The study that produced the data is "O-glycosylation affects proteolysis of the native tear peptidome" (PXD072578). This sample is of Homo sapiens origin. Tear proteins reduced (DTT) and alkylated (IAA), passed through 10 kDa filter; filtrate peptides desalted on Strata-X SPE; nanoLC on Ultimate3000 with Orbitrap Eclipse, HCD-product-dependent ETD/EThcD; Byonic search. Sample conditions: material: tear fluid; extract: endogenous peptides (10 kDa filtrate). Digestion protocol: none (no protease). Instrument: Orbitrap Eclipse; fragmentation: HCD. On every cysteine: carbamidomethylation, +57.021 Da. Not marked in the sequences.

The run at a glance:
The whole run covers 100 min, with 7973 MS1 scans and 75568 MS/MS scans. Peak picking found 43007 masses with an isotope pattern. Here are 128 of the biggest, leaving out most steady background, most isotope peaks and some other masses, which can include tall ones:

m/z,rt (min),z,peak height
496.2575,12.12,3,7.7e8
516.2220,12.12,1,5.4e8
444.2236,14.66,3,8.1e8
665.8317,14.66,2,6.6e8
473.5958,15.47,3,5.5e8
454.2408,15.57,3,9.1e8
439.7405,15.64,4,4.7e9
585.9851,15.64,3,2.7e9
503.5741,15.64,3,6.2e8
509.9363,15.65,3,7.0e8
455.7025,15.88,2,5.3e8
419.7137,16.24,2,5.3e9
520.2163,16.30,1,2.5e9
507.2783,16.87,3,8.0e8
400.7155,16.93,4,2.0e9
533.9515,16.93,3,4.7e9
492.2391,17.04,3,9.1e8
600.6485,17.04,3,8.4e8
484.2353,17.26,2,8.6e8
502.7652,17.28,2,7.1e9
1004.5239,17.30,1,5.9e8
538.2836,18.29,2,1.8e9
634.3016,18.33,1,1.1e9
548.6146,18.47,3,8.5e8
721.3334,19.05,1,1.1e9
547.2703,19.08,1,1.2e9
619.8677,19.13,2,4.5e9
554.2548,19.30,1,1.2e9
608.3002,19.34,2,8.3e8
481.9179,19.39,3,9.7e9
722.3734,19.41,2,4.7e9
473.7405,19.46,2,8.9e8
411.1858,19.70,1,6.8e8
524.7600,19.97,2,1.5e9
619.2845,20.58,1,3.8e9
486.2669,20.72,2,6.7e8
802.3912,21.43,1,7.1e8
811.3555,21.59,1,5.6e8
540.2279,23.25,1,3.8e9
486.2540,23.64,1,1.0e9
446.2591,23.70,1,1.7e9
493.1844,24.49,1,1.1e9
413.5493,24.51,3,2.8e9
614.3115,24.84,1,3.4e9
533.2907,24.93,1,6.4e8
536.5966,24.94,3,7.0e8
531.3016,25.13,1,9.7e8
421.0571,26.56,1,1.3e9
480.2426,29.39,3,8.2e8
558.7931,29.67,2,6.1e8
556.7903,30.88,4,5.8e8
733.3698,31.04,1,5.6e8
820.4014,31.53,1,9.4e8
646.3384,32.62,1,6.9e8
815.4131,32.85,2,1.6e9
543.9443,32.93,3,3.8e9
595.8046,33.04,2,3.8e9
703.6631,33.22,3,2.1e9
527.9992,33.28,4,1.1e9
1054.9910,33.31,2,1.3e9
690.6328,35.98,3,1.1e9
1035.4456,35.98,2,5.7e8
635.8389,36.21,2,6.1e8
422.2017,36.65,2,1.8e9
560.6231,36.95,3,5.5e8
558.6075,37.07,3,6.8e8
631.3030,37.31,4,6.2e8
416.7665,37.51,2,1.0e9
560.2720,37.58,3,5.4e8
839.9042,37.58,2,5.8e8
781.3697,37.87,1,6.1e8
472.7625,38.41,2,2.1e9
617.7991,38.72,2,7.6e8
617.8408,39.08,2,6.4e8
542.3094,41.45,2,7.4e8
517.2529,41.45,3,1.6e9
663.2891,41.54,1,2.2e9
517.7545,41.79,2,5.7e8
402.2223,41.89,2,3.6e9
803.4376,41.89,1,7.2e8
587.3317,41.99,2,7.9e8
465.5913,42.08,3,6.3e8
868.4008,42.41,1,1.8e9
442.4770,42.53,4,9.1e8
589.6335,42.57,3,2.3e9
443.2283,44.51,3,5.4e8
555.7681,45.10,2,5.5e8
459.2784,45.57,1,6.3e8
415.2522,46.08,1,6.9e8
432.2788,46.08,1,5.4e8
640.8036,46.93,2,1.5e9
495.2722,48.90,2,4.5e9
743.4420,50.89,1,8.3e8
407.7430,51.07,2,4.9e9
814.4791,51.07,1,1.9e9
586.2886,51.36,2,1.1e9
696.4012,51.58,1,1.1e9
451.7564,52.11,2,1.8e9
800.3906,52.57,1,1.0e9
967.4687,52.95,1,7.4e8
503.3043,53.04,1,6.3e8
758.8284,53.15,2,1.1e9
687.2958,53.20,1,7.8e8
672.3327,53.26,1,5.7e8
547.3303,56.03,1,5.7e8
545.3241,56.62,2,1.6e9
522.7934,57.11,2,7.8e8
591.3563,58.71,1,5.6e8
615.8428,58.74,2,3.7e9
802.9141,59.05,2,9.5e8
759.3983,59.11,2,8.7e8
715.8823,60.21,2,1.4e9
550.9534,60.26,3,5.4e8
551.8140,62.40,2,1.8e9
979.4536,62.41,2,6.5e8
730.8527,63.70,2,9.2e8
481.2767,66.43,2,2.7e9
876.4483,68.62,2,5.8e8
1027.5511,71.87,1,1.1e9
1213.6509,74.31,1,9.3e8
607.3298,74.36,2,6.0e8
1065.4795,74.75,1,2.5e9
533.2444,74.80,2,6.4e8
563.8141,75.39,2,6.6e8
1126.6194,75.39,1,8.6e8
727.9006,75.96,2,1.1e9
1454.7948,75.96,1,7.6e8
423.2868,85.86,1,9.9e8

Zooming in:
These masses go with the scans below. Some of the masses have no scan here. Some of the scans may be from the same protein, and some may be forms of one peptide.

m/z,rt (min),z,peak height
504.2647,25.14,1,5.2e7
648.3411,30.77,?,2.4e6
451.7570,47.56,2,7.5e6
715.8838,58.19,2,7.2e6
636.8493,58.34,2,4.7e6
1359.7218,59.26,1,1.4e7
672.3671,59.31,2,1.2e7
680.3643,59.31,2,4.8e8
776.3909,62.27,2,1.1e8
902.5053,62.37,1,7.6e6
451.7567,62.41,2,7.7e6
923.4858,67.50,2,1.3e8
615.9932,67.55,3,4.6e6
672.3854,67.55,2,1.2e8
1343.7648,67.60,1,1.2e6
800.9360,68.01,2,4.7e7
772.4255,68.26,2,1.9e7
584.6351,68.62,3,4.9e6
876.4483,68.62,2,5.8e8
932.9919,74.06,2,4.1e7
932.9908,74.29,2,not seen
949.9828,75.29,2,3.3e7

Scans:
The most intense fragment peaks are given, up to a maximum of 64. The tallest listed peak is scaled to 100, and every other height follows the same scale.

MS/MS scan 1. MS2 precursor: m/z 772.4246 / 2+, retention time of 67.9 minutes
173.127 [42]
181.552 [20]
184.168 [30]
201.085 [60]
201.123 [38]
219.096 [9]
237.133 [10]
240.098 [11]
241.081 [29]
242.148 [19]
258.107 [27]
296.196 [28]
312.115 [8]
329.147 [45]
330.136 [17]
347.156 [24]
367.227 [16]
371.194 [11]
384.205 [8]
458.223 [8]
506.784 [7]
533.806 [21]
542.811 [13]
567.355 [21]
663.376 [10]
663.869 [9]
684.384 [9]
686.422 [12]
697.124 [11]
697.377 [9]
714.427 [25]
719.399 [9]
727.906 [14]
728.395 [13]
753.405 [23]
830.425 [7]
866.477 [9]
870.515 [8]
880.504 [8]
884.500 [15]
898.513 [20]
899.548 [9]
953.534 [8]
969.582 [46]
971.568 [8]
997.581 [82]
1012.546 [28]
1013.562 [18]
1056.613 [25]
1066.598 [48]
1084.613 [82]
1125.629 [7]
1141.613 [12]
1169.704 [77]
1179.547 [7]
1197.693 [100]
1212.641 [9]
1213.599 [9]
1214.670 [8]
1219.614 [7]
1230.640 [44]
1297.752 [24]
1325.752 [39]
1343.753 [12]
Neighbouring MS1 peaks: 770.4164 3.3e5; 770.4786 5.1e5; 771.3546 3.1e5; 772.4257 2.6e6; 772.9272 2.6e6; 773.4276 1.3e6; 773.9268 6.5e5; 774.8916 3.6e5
Interpreted peaks: 219.096: y2 +EA | 347.156: y3 +Q | 830.425: y8 | 1230.640: y11 +PRF | 201.123: b2 +LS | 567.355: b5 +LPR | 714.427: b6 +F | 898.513: b8 +PS | 997.581: b9 +V | 1084.613: b10 +S | 542.811: b10(2+) | 1197.693: b11 +L | 1325.752: b12 +Q | 663.376: b12(2+) | 727.906: b13(2+) +E | 201.085: y2-H2O | 329.147: y3-H2O | 1212.641: y11-H2O | 1213.599: y11-NH3 | 296.196: b3-H2O | 880.504: b8-H2O | 1066.598: b10-H2O | 533.806: b10-H2O(2+) | 719.399: b13-NH3(2+) | 173.127: a2 | 870.515: a8 | 969.582: a9 | 1056.613: a10 | 1169.704: a11 | 1297.752: a12 | 240.098: QE-H2O internal | 242.148: LQ internal | 258.107: QE internal | 371.194: LQE internal | 458.223: SLQE internal | 684.384: PRFPSV internal
Assignment: LSLPRFPSVSLQEA (confidence 0.99)
Protein: Proline-rich protein 4 (PRR4, Q16378)

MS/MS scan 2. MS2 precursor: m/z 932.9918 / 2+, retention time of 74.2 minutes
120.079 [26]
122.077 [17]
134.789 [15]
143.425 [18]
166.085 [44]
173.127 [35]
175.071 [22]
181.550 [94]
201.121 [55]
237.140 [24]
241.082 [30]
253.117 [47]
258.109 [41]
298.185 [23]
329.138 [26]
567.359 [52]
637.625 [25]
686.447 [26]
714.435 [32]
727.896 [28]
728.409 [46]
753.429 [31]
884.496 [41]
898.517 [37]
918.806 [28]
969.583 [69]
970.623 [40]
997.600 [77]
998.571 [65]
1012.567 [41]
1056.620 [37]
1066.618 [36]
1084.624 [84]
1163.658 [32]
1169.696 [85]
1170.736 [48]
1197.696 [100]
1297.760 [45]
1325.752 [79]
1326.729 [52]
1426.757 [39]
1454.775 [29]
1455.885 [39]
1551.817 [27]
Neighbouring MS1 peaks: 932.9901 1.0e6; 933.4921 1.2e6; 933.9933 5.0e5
Against scan 1, this peptide measures about 321.13 Da heavier. The peaks in common include that scan's b5, b6, b8, b9, b10, b11, b12 and b13(2+).
Interpreted peaks: 166.085: y1 +F | 253.117: y2 +S | 201.121: b2 +LS | 567.359: b5 +LPR | 714.435: b6 +F | 898.517: b8 +PS | 997.600: b9 +V | 1084.624: b10 +S | 1197.696: b11 +L | 1325.752: b12 +Q | 1454.775: b13 +E | 727.896: b13(2+) | 1066.618: b10-H2O | 173.127: a2 | 969.583: a9 | 1056.620: a10 | 1169.696: a11 | 1297.760: a12 | 175.071: SS internal | 258.109: QE internal | 120.079: imm F
Assignment: LSLPRFPSVSLQEASSF (confidence 0.99)
Protein: Proline-rich protein 4 (PRR4, Q16378)

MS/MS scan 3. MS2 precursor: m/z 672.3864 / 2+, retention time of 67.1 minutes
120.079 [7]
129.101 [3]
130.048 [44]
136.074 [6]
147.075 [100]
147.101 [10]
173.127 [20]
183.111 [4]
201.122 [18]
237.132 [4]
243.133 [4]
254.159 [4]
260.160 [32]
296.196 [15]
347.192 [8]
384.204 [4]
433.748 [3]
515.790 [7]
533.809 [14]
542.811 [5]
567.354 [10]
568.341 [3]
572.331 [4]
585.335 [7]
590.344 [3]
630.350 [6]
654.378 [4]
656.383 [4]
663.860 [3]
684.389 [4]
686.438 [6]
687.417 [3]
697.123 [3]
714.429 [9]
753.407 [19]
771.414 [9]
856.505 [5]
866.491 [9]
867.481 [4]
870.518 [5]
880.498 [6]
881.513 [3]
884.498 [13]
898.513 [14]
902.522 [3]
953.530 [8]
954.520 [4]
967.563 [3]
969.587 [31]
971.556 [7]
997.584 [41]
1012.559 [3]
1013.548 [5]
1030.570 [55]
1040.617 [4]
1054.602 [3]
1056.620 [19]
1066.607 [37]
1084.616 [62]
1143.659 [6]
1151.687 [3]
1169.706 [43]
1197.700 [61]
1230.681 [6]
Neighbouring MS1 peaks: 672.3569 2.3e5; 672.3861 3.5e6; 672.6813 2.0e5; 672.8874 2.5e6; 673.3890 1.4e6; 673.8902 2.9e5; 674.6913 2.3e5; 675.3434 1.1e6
Against scan 1, this peptide measures about 200.08 Da lighter. The peaks in common include that scan's b2, b5, b6, b8, b9, b10, b10(2+) and b11. Shifted by that mass: that scan's y3 to 147.075 (y1 here), y8 to 630.350 (y6 here), y11 to 1030.570 (y9 here).
Interpreted peaks: 147.075: y1 +Q | 260.160: y2 +L | 347.192: y3 +S | 630.350: y6 +PSV | 1030.570: y9 +PRF | 515.790: y9(2+) | 1143.659: y10 +L | 572.331: y10(2+) | 1230.681: y11 +S | 201.122: b2 +LS | 567.354: b5 +LPR | 714.429: b6 +F | 898.513: b8 +PS | 997.584: b9 +V | 1084.616: b10 +S | 542.811: b10(2+) | 1197.700: b11 +L | 130.048: y1-NH3 | 243.133: y2-NH3 | 1012.559: y9-H2O | 1013.548: y9-NH3 | 183.111: b2-H2O | 296.196: b3-H2O | 880.498: b8-H2O | 1066.607: b10-H2O | 533.809: b10-H2O(2+) | 590.344: b11-H2O(2+) | 173.127: a2 | 686.438: a6 | 870.518: a8 | 969.587: a9 | 1056.620: a10 | 1169.706: a11 | 254.159: PR internal | 120.079: imm F
Assignment: LSLPRFPSVSLQ (confidence 0.99)
Protein: Proline-rich protein 4 (PRR4, Q16378)

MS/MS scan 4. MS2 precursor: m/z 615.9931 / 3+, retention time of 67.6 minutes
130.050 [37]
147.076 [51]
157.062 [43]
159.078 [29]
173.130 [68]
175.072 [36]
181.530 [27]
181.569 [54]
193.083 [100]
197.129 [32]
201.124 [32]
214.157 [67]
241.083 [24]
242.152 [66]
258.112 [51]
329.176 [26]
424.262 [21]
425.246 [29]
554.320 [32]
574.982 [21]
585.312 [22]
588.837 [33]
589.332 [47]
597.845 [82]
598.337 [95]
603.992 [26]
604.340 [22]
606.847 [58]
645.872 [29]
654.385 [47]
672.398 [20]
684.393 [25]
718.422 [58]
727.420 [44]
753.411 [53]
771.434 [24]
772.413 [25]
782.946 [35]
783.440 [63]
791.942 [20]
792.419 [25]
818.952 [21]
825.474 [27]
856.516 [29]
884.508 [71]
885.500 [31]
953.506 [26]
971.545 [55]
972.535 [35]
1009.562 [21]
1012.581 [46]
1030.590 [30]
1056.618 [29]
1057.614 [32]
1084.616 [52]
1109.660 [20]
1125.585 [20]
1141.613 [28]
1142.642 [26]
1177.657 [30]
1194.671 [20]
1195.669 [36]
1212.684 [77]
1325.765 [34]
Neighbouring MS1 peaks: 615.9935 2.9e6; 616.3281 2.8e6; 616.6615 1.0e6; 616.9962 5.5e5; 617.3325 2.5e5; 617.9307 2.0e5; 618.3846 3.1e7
Interpreted peaks: 193.083: y2 +SS | 242.152: b2 +QL | 1212.684: b11 | 606.847: b11(2+) | 1325.765: b12 +L | 727.420: b13(2+) +Q | 791.942: b14(2+) +E | 175.072: y2-H2O | 424.262: b4-H2O | 425.246: b4-NH3 | 825.474: b7-NH3 | 1009.562: b9-NH3 | 554.320: b10-H2O(2+) | 1194.671: b11-H2O | 1195.669: b11-NH3 | 597.845: b11-H2O(2+) | 598.337: b11-NH3(2+) | 654.385: b12-H2O(2+) | 718.422: b13-H2O(2+) | 782.946: b14-H2O(2+) | 818.952: b15-NH3(2+) | 214.157: a2 | 684.393: PRFPSV internal
Assignment: QLSLPRFPSVSLQEASS (confidence 0.90)
Protein: Proline-rich protein 4 (PRR4, Q16378)

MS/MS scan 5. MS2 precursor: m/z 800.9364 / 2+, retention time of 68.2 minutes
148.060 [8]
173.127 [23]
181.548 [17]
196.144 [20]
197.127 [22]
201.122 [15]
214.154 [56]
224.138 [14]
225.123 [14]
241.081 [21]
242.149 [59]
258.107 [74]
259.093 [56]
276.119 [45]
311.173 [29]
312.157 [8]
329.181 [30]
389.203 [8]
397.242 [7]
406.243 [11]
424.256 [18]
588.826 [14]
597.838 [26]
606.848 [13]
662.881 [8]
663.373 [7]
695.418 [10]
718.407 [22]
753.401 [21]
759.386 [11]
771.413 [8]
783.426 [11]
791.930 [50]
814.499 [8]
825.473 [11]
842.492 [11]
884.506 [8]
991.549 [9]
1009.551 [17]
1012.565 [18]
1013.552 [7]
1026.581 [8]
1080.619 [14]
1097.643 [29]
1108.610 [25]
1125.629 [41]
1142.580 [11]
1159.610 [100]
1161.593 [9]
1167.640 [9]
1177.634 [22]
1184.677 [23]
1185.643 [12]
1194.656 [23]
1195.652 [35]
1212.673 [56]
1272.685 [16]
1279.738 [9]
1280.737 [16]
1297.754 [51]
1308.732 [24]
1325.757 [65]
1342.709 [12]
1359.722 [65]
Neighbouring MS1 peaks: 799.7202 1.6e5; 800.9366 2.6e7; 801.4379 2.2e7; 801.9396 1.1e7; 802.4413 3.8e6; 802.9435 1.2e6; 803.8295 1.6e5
Relative to scan 4, the neutral mass is about 245.10 Da lighter. Recurring here: scan 4's b2, b11, b11(2+) and b12.
Interpreted peaks: 148.060: y1 +E | 276.119: y2 +Q | 389.203: y3 +L | 759.386: y7 | 1159.610: y10 +PRF | 1272.685: y11 +L | 1359.722: y12 +S | 242.149: b2 +QL | 329.181: b3 +S | 695.418: b6 +LPR | 842.492: b7 +F | 1026.581: b9 +PS | 1125.629: b10 +V | 1212.673: b11 +S | 606.848: b11(2+) | 1325.757: b12 +L | 663.373: b12(2+) | 258.107: y2-H2O | 259.093: y2-NH3 | 1142.580: y10-NH3 | 1342.709: y12-NH3 | 224.138: b2-H2O | 225.123: b2-NH3 | 311.173: b3-H2O | 312.157: b3-NH3 | 424.256: b4-H2O | 1009.551: b9-NH3 | 1108.610: b10-NH3 | 1194.656: b11-H2O | 1195.652: b11-NH3 | 597.838: b11-H2O(2+) | 1308.732: b12-NH3 | 718.407: b13-H2O(2+) | 214.154: a2 | 1097.643: a10 | 1184.677: a11 | 1297.754: a12 | 791.930: prec-H2O(2+) | 173.127: LS-CO internal | 201.122: LS internal
Assignment: QLSLPRFPSVSLQE (confidence 0.99)
Protein: Proline-rich protein 4 (PRR4, Q16378)

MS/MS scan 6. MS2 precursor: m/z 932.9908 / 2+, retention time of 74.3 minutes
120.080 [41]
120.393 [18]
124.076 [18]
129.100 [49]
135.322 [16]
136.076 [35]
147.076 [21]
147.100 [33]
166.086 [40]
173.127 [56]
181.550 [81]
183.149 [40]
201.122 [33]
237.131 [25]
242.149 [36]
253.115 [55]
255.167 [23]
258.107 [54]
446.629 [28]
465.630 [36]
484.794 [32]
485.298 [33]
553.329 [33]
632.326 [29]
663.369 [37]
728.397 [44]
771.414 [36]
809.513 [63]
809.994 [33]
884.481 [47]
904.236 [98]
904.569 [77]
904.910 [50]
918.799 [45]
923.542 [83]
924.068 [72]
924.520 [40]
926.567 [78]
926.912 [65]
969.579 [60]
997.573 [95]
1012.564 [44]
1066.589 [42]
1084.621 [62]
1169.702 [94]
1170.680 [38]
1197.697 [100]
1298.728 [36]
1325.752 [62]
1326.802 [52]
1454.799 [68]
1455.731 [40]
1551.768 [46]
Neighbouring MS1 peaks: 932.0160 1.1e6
Same precursor as scan 2 and at about the same time. Shared peaks include that scan's b2, b10, b11, b12, b13, y1 and y2.
Interpreted peaks: 166.086: y1 +F | 253.115: y2 +S | 1551.768: y14 | 201.122: b2 +LS | 997.573: b9 | 1084.621: b10 +S | 1197.697: b11 +L | 1325.752: b12 +Q | 663.369: b12(2+) | 1454.799: b13 +E | 1066.589: b10-H2O | 173.127: a2 | 969.579: a9 | 1169.702: a11 | 120.080: imm F
Assignment: LSLPRFPSVSLQEASSF (confidence 0.99)
Protein: Proline-rich protein 4 (PRR4, Q16378)

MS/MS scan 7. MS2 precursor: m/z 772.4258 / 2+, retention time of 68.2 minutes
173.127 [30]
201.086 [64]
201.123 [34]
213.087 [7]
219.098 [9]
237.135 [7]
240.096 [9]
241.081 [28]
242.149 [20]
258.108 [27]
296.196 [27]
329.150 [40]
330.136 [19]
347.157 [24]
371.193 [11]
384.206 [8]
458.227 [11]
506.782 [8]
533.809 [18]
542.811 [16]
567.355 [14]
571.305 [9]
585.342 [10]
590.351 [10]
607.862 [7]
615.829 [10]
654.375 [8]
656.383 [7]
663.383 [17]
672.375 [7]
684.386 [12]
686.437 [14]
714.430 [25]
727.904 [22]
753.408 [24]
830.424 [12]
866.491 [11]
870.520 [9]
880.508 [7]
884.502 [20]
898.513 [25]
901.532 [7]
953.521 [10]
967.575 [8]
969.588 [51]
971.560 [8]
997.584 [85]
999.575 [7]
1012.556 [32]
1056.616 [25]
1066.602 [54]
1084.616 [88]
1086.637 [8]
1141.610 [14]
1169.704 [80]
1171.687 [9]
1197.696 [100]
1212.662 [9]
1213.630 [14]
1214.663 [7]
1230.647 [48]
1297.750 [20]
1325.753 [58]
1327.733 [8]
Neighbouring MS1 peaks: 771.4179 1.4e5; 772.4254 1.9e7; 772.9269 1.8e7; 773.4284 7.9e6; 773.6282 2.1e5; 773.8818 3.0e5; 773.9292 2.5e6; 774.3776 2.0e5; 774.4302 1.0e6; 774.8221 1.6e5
The same precursor as scan 1 and at about the same time. The peaks in common include that scan's b11, b12, b12(2+), b13(2+), y2, y3, y8 and y11.
Interpreted peaks: 219.098: y2 +EA | 347.157: y3 +Q | 830.424: y8 | 1230.647: y11 +PRF | 615.829: y11(2+) | 672.375: y12(2+) +L | 201.123: b2 +LS | 714.430: b6 | 898.513: b8 +PS | 997.584: b9 +V | 1084.616: b10 +S | 542.811: b10(2+) | 1197.696: b11 +L | 1325.753: b12 +Q | 663.383: b12(2+) | 727.904: b13(2+) +E | 201.086: y2-H2O | 1213.630: y11-NH3 | 296.196: b3-H2O | 880.508: b8-H2O | 1066.602: b10-H2O | 533.809: b10-H2O(2+) | 590.351: b11-H2O(2+) | 654.375: b12-H2O(2+) | 173.127: a2 | 686.437: a6 | 870.520: a8 | 969.588: a9 | 1056.616: a10 | 1169.704: a11 | 240.096: QE-H2O internal | 242.149: LQ internal | 258.108: QE internal | 371.193: LQE internal | 458.227: SLQE internal | 684.386: PRFPSV internal
Assignment: LSLPRFPSVSLQEA (confidence 0.99)
Protein: Proline-rich protein 4 (PRR4, Q16378)

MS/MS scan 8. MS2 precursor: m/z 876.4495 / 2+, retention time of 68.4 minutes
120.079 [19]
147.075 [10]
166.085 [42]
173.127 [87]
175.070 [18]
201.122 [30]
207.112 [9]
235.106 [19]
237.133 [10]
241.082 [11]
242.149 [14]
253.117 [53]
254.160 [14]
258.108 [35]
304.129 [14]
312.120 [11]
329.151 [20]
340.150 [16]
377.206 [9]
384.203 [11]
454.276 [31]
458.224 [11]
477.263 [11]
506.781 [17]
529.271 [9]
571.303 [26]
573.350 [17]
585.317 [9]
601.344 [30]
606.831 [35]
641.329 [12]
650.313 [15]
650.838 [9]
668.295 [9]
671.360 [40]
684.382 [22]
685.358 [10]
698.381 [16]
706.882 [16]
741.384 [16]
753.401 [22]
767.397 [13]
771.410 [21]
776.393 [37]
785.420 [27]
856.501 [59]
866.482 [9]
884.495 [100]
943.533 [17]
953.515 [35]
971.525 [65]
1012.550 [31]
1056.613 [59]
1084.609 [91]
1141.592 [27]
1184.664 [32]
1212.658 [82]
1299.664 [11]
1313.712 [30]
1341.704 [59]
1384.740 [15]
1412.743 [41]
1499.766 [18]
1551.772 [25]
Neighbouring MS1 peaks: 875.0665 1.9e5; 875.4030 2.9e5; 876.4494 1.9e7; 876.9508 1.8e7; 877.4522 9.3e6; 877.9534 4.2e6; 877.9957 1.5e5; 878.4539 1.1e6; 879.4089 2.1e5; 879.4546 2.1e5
Against scan 6, the neutral mass is about 113.08 Da lighter. Recurring here: that scan's y1, y2 and y14. Shifted by that mass, divided by the ion's charge: scan 6's b9 to 884.495 (b8 here), b10 to 971.525 (b9 here), b11 to 1084.609 (b10 here), b12 to 1212.658 (b11 here), b12(2+) to 606.831 (b11(2+) here).
Interpreted peaks: 166.085: y1 +F | 253.117: y2 +S | 340.150: y3 +S | 668.295: y6 +QEA | 1551.772: y14 | 776.393: y14(2+) | 201.122: b2 +SL | 454.276: b4 +PR | 601.344: b5 +F | 785.420: b7 +PS | 884.495: b8 +V | 971.525: b9 +S | 1084.609: b10 +L | 1212.658: b11 +Q | 606.831: b11(2+) | 1341.704: b12 +E | 671.360: b12(2+) | 1412.743: b13 +A | 706.882: b13(2+) | 1499.766: b14 +S | 235.106: y2-H2O | 767.397: y14-H2O(2+) | 866.482: b8-H2O | 953.515: b9-H2O | 477.263: b9-H2O(2+) | 741.384: b14-H2O(2+) | 173.127: a2 | 573.350: a5 | 856.501: a8 | 943.533: a9 | 1056.613: a10 | 1313.712: a12 | 147.075: SS-CO internal | 175.070: SS internal | 242.149: LQ internal | 254.160: PR internal | 258.108: QE internal | 458.224: SLQE internal | 684.382: PRFPSV internal | 120.079: imm F
Assignment: SLPRFPSVSLQEASSF (confidence 0.99)
Protein: Proline-rich protein 4 (PRR4, Q16378)

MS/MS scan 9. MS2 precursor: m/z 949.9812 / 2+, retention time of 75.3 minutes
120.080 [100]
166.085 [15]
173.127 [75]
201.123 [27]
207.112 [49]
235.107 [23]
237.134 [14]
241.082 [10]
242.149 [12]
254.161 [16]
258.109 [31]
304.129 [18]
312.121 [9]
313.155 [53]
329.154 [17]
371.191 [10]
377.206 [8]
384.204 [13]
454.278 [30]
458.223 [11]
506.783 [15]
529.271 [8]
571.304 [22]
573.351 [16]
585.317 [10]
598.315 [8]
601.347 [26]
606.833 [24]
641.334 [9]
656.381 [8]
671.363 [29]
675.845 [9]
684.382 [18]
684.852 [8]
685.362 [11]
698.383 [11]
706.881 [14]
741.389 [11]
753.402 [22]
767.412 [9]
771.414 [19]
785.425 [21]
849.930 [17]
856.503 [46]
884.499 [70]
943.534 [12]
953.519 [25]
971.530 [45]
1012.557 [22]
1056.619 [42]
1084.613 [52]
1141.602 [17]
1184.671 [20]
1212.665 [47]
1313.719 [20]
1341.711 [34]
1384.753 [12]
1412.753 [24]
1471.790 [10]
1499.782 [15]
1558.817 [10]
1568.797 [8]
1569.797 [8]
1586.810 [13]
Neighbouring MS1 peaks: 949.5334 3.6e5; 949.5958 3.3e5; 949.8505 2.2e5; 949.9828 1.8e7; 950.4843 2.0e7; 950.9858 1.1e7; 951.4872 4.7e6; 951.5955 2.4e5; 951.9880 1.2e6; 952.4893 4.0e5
Compared with scan 8, the neutral mass is about 147.06 Da heavier. Shared peaks include that scan's b11, b11(2+), b12, b12(2+), b13, b13(2+), b14 and y1. Moved by the same mass, divided by the ion's charge: that scan's y14(2+) to 849.930 (y15(2+) here).
Interpreted peaks: 166.085: y1 +F | 313.155: y2 +F | 849.930: y15(2+) | 201.123: b2 +SL | 454.278: b4 +PR | 601.347: b5 +F | 785.425: b7 +PS | 884.499: b8 +V | 971.530: b9 +S | 1084.613: b10 +L | 1212.665: b11 +Q | 606.833: b11(2+) | 1341.711: b12 +E | 671.363: b12(2+) | 1412.753: b13 +A | 706.881: b13(2+) | 1499.782: b14 +S | 1586.810: b15 +S | 767.412: b7-H2O | 953.519: b9-H2O | 741.389: b14-H2O(2+) | 1568.797: b15-H2O | 1569.797: b15-NH3 | 173.127: a2 | 573.351: a5 | 856.503: a8 | 943.534: a9 | 1056.619: a10 | 1184.671: a11 | 1313.719: a12 | 1384.753: a13 | 1471.790: a14 | 1558.817: a15 | 207.112: SF-CO internal | 235.107: SF internal | 242.149: LQ internal | 254.161: PR internal | 258.109: QE internal | 371.191: LQE internal | 458.223: SLQE internal | 585.317: PRFPS internal | 684.382: PRFPSV internal | 120.080: imm F
Assignment: SLPRFPSVSLQEASSFF (confidence 0.99)
Protein: Proline-rich protein 4 (PRR4, Q16378)

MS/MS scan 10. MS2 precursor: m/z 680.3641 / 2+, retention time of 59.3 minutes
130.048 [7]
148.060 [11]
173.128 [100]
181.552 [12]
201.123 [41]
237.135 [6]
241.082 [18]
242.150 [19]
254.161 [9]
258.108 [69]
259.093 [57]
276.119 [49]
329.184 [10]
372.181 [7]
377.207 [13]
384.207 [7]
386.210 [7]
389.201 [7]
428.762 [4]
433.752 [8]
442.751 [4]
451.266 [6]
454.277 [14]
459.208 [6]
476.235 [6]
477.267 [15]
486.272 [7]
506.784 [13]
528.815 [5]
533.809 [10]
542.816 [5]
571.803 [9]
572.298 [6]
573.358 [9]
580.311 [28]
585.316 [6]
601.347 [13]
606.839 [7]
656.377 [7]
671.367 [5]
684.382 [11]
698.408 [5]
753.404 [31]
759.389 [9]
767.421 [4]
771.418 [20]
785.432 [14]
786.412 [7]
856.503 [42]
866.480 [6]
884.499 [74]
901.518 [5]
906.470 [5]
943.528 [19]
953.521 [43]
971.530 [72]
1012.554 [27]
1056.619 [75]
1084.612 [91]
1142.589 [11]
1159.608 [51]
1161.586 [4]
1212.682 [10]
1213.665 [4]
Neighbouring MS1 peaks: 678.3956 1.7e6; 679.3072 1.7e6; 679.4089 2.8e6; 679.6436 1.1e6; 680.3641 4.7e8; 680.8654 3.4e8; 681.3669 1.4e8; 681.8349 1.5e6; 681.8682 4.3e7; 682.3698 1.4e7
Relative to scan 5, this peptide measures about 241.14 Da lighter. Shared peaks include scan 5's y1, y2, y3, y7 and y10. Moved by the same mass: that scan's b6 to 454.277 (b4 here), b7 to 601.347 (b5 here), b9 to 785.432 (b7 here), b10 to 884.499 (b8 here), b11 to 971.530 (b9 here).
Interpreted peaks: 148.060: y1 +E | 276.119: y2 +Q | 389.201: y3 +L | 476.235: y4 +S | 759.389: y7 +PSV | 906.470: y8 +F | 1159.608: y10 +PR | 580.311: y10(2+) | 201.123: b2 +SL | 454.277: b4 +PR | 601.347: b5 +F | 698.408: b6 +P | 785.432: b7 +S | 884.499: b8 +V | 442.751: b8(2+) | 971.530: b9 +S | 486.272: b9(2+) | 1084.612: b10 +L | 542.816: b10(2+) | 1212.682: b11 +Q | 606.839: b11(2+) | 130.048: y1-H2O | 258.108: y2-H2O | 259.093: y2-NH3 | 372.181: y3-NH3 | 459.208: y4-NH3 | 1142.589: y10-NH3 | 571.803: y10-NH3(2+) | 767.421: b7-H2O | 384.207: b7-H2O(2+) | 866.480: b8-H2O | 433.752: b8-H2O(2+) | 953.521: b9-H2O | 477.267: b9-H2O(2+) | 533.809: b10-H2O(2+) | 173.128: a2 | 856.503: a8 | 1056.619: a10 | 671.367: prec-H2O(2+) | 242.150: LQ internal | 254.161: PR internal | 329.184: SLQ internal | 585.316: PRFPS internal | 684.382: PRFPSV internal
Assignment: SLPRFPSVSLQE (confidence 0.99)
Protein: Proline-rich protein 4 (PRR4, Q16378)

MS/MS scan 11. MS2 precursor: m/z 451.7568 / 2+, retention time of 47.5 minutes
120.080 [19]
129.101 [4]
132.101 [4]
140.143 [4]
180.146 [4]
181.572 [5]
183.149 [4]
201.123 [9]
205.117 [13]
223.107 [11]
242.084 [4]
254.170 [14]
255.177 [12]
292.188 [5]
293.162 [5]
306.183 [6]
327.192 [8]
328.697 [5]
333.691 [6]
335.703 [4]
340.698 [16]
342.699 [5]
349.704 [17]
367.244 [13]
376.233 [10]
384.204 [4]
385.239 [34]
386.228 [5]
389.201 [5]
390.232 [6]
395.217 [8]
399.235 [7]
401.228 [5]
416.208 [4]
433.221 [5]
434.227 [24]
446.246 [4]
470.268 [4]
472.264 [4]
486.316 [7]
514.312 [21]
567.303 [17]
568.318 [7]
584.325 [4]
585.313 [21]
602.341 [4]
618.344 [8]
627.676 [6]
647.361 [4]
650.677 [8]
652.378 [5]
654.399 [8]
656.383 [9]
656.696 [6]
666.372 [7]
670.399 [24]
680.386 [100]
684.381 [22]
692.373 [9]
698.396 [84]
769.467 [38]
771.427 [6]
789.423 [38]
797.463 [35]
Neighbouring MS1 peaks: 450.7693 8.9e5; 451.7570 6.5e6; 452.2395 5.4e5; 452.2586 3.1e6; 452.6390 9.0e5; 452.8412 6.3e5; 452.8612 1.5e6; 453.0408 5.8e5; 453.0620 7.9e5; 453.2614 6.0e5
Interpreted peaks: 205.117: y2 +VS | 389.201: y4 +PS | 692.373: y6 +RF | 789.423: y7 +P | 395.217: y7(2+) | 367.244: b3 +LPR | 514.312: b4 +F | 306.183: b5(2+) +P | 698.396: b6 +S | 349.704: b6(2+) | 797.463: b7 +V | 399.235: b7(2+) | 680.386: b6-H2O | 340.698: b6-H2O(2+) | 390.232: b7-H2O(2+) | 183.149: a2 | 486.316: a4 | 670.399: a6 | 769.467: a7 | 401.228: PRF internal | 585.313: PRFPS internal | 684.381: PRFPSV internal | 120.080: imm F
Assignment: LPRFPSVS (confidence 0.98)
Protein: Proline-rich protein 4 (PRR4, Q16378)

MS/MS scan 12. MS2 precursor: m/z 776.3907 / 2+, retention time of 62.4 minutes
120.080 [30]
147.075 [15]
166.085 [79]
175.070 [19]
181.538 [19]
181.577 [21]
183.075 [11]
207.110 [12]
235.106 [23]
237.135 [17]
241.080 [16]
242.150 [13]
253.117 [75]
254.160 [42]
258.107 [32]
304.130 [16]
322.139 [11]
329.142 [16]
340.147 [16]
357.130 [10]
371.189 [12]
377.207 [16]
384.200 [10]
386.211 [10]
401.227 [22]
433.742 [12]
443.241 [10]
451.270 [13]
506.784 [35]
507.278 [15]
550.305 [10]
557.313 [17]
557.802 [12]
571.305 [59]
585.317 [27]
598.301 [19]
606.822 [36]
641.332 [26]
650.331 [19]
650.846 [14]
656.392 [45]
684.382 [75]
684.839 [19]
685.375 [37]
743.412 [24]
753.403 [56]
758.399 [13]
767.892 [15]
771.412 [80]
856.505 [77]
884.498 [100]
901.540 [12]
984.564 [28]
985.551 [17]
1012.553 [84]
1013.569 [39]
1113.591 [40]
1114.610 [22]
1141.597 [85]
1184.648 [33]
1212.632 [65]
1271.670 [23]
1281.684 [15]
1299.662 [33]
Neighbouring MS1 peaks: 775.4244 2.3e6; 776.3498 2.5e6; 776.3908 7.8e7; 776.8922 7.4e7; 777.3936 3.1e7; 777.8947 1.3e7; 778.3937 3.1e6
Relative to scan 8, this peptide measures about 200.12 Da lighter. Shared peaks include scan 8's y1, y2 and y3. Moved by the same mass: that scan's b4 to 254.160 (b2 here), b5 to 401.227 (b3 here), b7 to 585.317 (b5 here), b8 to 684.382 (b6 here), b9 to 771.412 (b7 here).
Interpreted peaks: 166.085: y1 +F | 253.117: y2 +S | 340.147: y3 +S | 254.160: b2 +PR | 401.227: b3 +F | 585.317: b5 +PS | 684.382: b6 +V | 771.412: b7 +S | 386.211: b7(2+) | 884.498: b8 +L | 1012.553: b9 +Q | 506.784: b9(2+) | 1141.597: b10 +E | 571.305: b10(2+) | 1212.632: b11 +A | 606.822: b11(2+) | 1299.662: b12 +S | 650.331: b12(2+) | 235.106: y2-H2O | 322.139: y3-H2O | 237.135: b2-NH3 | 384.200: b3-NH3 | 753.403: b7-H2O | 377.207: b7-H2O(2+) | 433.742: b8-H2O(2+) | 598.301: b11-NH3(2+) | 641.332: b12-H2O(2+) | 684.839: b13-H2O(2+) | 557.313: a5 | 743.412: a7 | 856.505: a8 | 984.564: a9 | 1271.670: a12 | 767.892: prec-NH3(2+) | 147.075: SS-CO internal | 175.070: SS internal | 242.150: LQ internal | 258.107: QE internal | 329.142: QEA internal | 371.189: LQE internal | 120.080: imm F
Assignment: PRFPSVSLQEASSF (confidence 0.99)
Protein: Proline-rich protein 4 (PRR4, Q16378)

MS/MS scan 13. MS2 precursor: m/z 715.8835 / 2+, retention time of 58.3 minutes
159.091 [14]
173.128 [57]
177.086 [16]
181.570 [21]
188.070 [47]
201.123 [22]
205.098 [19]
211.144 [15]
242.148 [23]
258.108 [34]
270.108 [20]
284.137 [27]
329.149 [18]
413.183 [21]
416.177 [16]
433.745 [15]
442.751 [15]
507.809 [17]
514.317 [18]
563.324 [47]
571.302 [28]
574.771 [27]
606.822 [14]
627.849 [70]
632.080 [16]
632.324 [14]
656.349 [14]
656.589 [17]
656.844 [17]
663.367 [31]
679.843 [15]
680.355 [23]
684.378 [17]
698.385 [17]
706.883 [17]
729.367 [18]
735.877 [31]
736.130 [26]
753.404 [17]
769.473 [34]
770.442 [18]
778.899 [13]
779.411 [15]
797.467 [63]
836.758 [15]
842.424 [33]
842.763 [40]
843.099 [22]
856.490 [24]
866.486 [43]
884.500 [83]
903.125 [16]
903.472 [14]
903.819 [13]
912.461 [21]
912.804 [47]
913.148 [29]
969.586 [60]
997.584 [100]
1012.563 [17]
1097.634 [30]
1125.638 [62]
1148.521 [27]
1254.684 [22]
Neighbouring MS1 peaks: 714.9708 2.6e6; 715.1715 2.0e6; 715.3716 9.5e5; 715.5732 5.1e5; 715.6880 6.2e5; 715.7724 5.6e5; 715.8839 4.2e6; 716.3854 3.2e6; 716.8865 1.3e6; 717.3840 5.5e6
Relative to scan 11, this peptide measures about 528.25 Da heavier. Recurring here: scan 11's b4 and b7. Shifted by that mass, divided by the ion's charge: that scan's b7(2+) to 663.367 (b12(2+) here).
Interpreted peaks: 177.086: y2 +AS | 211.144: b2 +LP | 514.317: b4 +RF | 797.467: b7 +PSV | 884.500: b8 +S | 442.751: b8(2+) | 997.584: b9 +L | 1125.638: b10 +Q | 563.324: b10(2+) | 1254.684: b11 +E | 627.849: b11(2+) | 663.367: b12(2+) +A | 416.177: y4-H2O | 866.486: b8-H2O | 433.745: b8-H2O(2+) | 769.473: a7 | 969.586: a9 | 706.883: prec-H2O(2+) | 684.378: PRFPSV internal
Assignment: LPRFPSVSLQEAS (confidence 0.99)
Protein: Proline-rich protein 4 (PRR4, Q16378)

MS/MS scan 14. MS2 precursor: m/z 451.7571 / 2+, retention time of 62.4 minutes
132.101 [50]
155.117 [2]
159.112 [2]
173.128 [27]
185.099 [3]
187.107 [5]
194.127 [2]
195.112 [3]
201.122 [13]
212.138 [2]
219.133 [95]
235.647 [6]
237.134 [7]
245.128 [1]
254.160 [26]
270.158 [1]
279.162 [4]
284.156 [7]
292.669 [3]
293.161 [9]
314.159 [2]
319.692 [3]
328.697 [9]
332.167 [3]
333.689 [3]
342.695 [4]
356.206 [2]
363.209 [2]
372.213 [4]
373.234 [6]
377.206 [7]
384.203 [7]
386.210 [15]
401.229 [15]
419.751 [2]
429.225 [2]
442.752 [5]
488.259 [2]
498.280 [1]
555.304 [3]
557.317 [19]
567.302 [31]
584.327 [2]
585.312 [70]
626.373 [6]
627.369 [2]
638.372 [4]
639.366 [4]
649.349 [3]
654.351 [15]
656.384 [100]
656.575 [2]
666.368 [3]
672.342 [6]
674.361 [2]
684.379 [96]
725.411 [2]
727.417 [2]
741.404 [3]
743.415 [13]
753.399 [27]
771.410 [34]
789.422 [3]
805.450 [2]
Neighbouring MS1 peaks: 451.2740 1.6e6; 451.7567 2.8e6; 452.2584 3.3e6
Compared with scan 12, this peptide measures about 649.27 Da lighter. Shared peaks include scan 12's b2, b3, b5, b6, b7 and b7(2+).
Interpreted peaks: 132.101: y1 +L | 219.133: y2 +S | 649.349: y6 | 805.450: y7 +R | 254.160: b2 +PR | 401.229: b3 +F | 498.280: b4 +P | 585.312: b5 +S | 293.161: b5(2+) | 684.379: b6 +V | 342.695: b6(2+) | 771.410: b7 +S | 386.210: b7(2+) | 201.122: y2-H2O | 237.134: b2-NH3 | 384.203: b3-NH3 | 567.302: b5-H2O | 284.156: b5-H2O(2+) | 666.368: b6-H2O | 333.689: b6-H2O(2+) | 753.399: b7-H2O | 377.206: b7-H2O(2+) | 373.234: a3 | 557.317: a5 | 656.384: a6 | 743.415: a7 | 442.752: prec-H2O(2+) | 159.112: SV-CO internal | 187.107: SV internal | 245.128: FP internal | 488.259: RFPS internal
Assignment: PRFPSVSL (confidence 0.99)
Protein: Proline-rich protein 4 (PRR4, Q16378)

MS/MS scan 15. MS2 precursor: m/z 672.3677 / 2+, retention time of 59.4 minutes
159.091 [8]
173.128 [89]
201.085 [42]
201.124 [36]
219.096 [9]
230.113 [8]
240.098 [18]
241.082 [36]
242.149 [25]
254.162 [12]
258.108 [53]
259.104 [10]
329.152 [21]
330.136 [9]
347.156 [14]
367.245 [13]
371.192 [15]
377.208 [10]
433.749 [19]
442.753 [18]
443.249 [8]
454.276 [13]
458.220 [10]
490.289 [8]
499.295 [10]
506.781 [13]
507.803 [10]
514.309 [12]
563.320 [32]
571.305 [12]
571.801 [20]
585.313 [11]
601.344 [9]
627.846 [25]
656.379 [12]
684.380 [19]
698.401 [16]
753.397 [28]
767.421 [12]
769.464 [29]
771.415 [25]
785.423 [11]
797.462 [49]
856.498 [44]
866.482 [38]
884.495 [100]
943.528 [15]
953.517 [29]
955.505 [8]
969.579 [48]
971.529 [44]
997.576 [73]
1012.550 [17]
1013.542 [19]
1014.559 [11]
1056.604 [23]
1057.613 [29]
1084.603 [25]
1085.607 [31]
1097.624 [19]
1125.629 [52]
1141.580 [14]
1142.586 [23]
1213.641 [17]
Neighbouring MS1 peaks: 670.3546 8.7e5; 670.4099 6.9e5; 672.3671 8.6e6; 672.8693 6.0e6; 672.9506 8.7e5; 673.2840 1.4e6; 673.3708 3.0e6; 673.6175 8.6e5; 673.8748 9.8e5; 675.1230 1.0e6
Compared with scan 13, the neutral mass is about 87.03 Da lighter. The peaks in common include scan 13's b4, b7, b8, b8(2+), b9, b10, b10(2+) and b11(2+).
Interpreted peaks: 219.096: y2 +EA | 347.156: y3 +Q | 367.245: b3 +LPR | 514.309: b4 +F | 698.401: b6 +PS | 797.462: b7 +V | 884.495: b8 +S | 442.753: b8(2+) | 997.576: b9 +L | 499.295: b9(2+) | 1125.629: b10 +Q | 563.320: b10(2+) | 627.846: b11(2+) +E | 201.085: y2-H2O | 1213.641: y11-NH3 | 866.482: b8-H2O | 433.749: b8-H2O(2+) | 490.289: b9-H2O(2+) | 769.464: a7 | 856.498: a8 | 969.579: a9 | 371.192: LQE internal | 458.220: SLQE internal | 585.313: PRFPS internal | 684.380: PRFPSV internal
Assignment: LPRFPSVSLQEA (confidence 0.99)
Protein: Proline-rich protein 4 (PRR4, Q16378)

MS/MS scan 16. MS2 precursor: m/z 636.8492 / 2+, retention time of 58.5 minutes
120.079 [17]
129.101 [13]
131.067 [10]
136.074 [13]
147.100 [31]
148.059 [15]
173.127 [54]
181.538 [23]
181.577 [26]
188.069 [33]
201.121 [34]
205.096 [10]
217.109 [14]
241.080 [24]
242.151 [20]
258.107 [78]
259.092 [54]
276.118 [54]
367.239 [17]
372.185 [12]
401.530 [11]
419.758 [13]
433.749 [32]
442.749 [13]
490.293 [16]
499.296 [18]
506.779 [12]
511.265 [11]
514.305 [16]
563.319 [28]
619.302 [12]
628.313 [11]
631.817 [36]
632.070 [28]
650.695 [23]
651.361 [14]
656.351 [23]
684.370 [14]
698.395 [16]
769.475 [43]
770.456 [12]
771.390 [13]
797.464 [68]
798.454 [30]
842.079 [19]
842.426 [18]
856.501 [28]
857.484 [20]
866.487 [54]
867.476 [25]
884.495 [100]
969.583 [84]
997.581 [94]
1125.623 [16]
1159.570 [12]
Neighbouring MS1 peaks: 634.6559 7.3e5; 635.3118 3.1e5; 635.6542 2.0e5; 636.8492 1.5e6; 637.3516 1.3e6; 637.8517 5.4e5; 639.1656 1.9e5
Relative to scan 15, the neutral mass is about 71.04 Da lighter. The peaks in common include that scan's b6, b7, b8, b8(2+), b9, b9(2+), b10 and b10(2+). Shifted by that mass: scan 15's y2 to 148.059 (y1 here), y3 to 276.118 (y2 here).
Interpreted peaks: 148.059: y1 +E | 276.118: y2 +Q | 367.239: b3 +LPR | 514.305: b4 +F | 698.395: b6 +PS | 797.464: b7 +V | 884.495: b8 +S | 442.749: b8(2+) | 997.581: b9 +L | 499.296: b9(2+) | 1125.623: b10 +Q | 563.319: b10(2+) | 258.107: y2-H2O | 259.092: y2-NH3 | 866.487: b8-H2O | 867.476: b8-NH3 | 433.749: b8-H2O(2+) | 490.293: b9-H2O(2+) | 856.501: a8 | 969.583: a9 | 173.127: SL-CO internal | 201.121: SL internal | 120.079: imm F
Assignment: LPRFPSVSLQE (confidence 0.99)
Protein: Proline-rich protein 4 (PRR4, Q16378)

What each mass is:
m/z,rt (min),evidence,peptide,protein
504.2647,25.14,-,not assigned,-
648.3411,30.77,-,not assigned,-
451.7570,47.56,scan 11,LPRFPSVS,PRR4
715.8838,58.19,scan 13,LPRFPSVSLQEAS,PRR4
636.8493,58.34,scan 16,LPRFPSVSLQE,PRR4
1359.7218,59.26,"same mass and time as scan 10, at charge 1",SLPRFPSVSLQE,PRR4
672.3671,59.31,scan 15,LPRFPSVSLQEA,PRR4
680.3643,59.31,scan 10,SLPRFPSVSLQE,PRR4
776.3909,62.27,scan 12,PRFPSVSLQEASSF,PRR4
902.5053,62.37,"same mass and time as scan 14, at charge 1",PRFPSVSL,PRR4
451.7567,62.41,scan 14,PRFPSVSL,PRR4
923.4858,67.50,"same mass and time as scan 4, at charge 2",QLSLPRFPSVSLQEASS,PRR4
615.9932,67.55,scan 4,QLSLPRFPSVSLQEASS,PRR4
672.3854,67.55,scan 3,LSLPRFPSVSLQ,PRR4
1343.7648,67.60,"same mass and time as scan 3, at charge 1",LSLPRFPSVSLQ,PRR4
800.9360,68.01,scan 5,QLSLPRFPSVSLQE,PRR4
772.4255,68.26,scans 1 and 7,LSLPRFPSVSLQEA,PRR4
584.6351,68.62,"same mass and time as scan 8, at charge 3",SLPRFPSVSLQEASSF,PRR4
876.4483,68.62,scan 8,SLPRFPSVSLQEASSF,PRR4
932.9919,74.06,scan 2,LSLPRFPSVSLQEASSF,PRR4
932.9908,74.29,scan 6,LSLPRFPSVSLQEASSF,PRR4
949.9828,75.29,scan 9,SLPRFPSVSLQEASSFF,PRR4

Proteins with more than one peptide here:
- Scans 1, 2, 3, 4, 5, 6, 7, 8, 9, 10, 11, 12, 13, 14, 15 and 16: 14 peptides of Proline-rich protein 4 (PRR4, Q16378). These scans cover residues 101-119 of its 134 residues.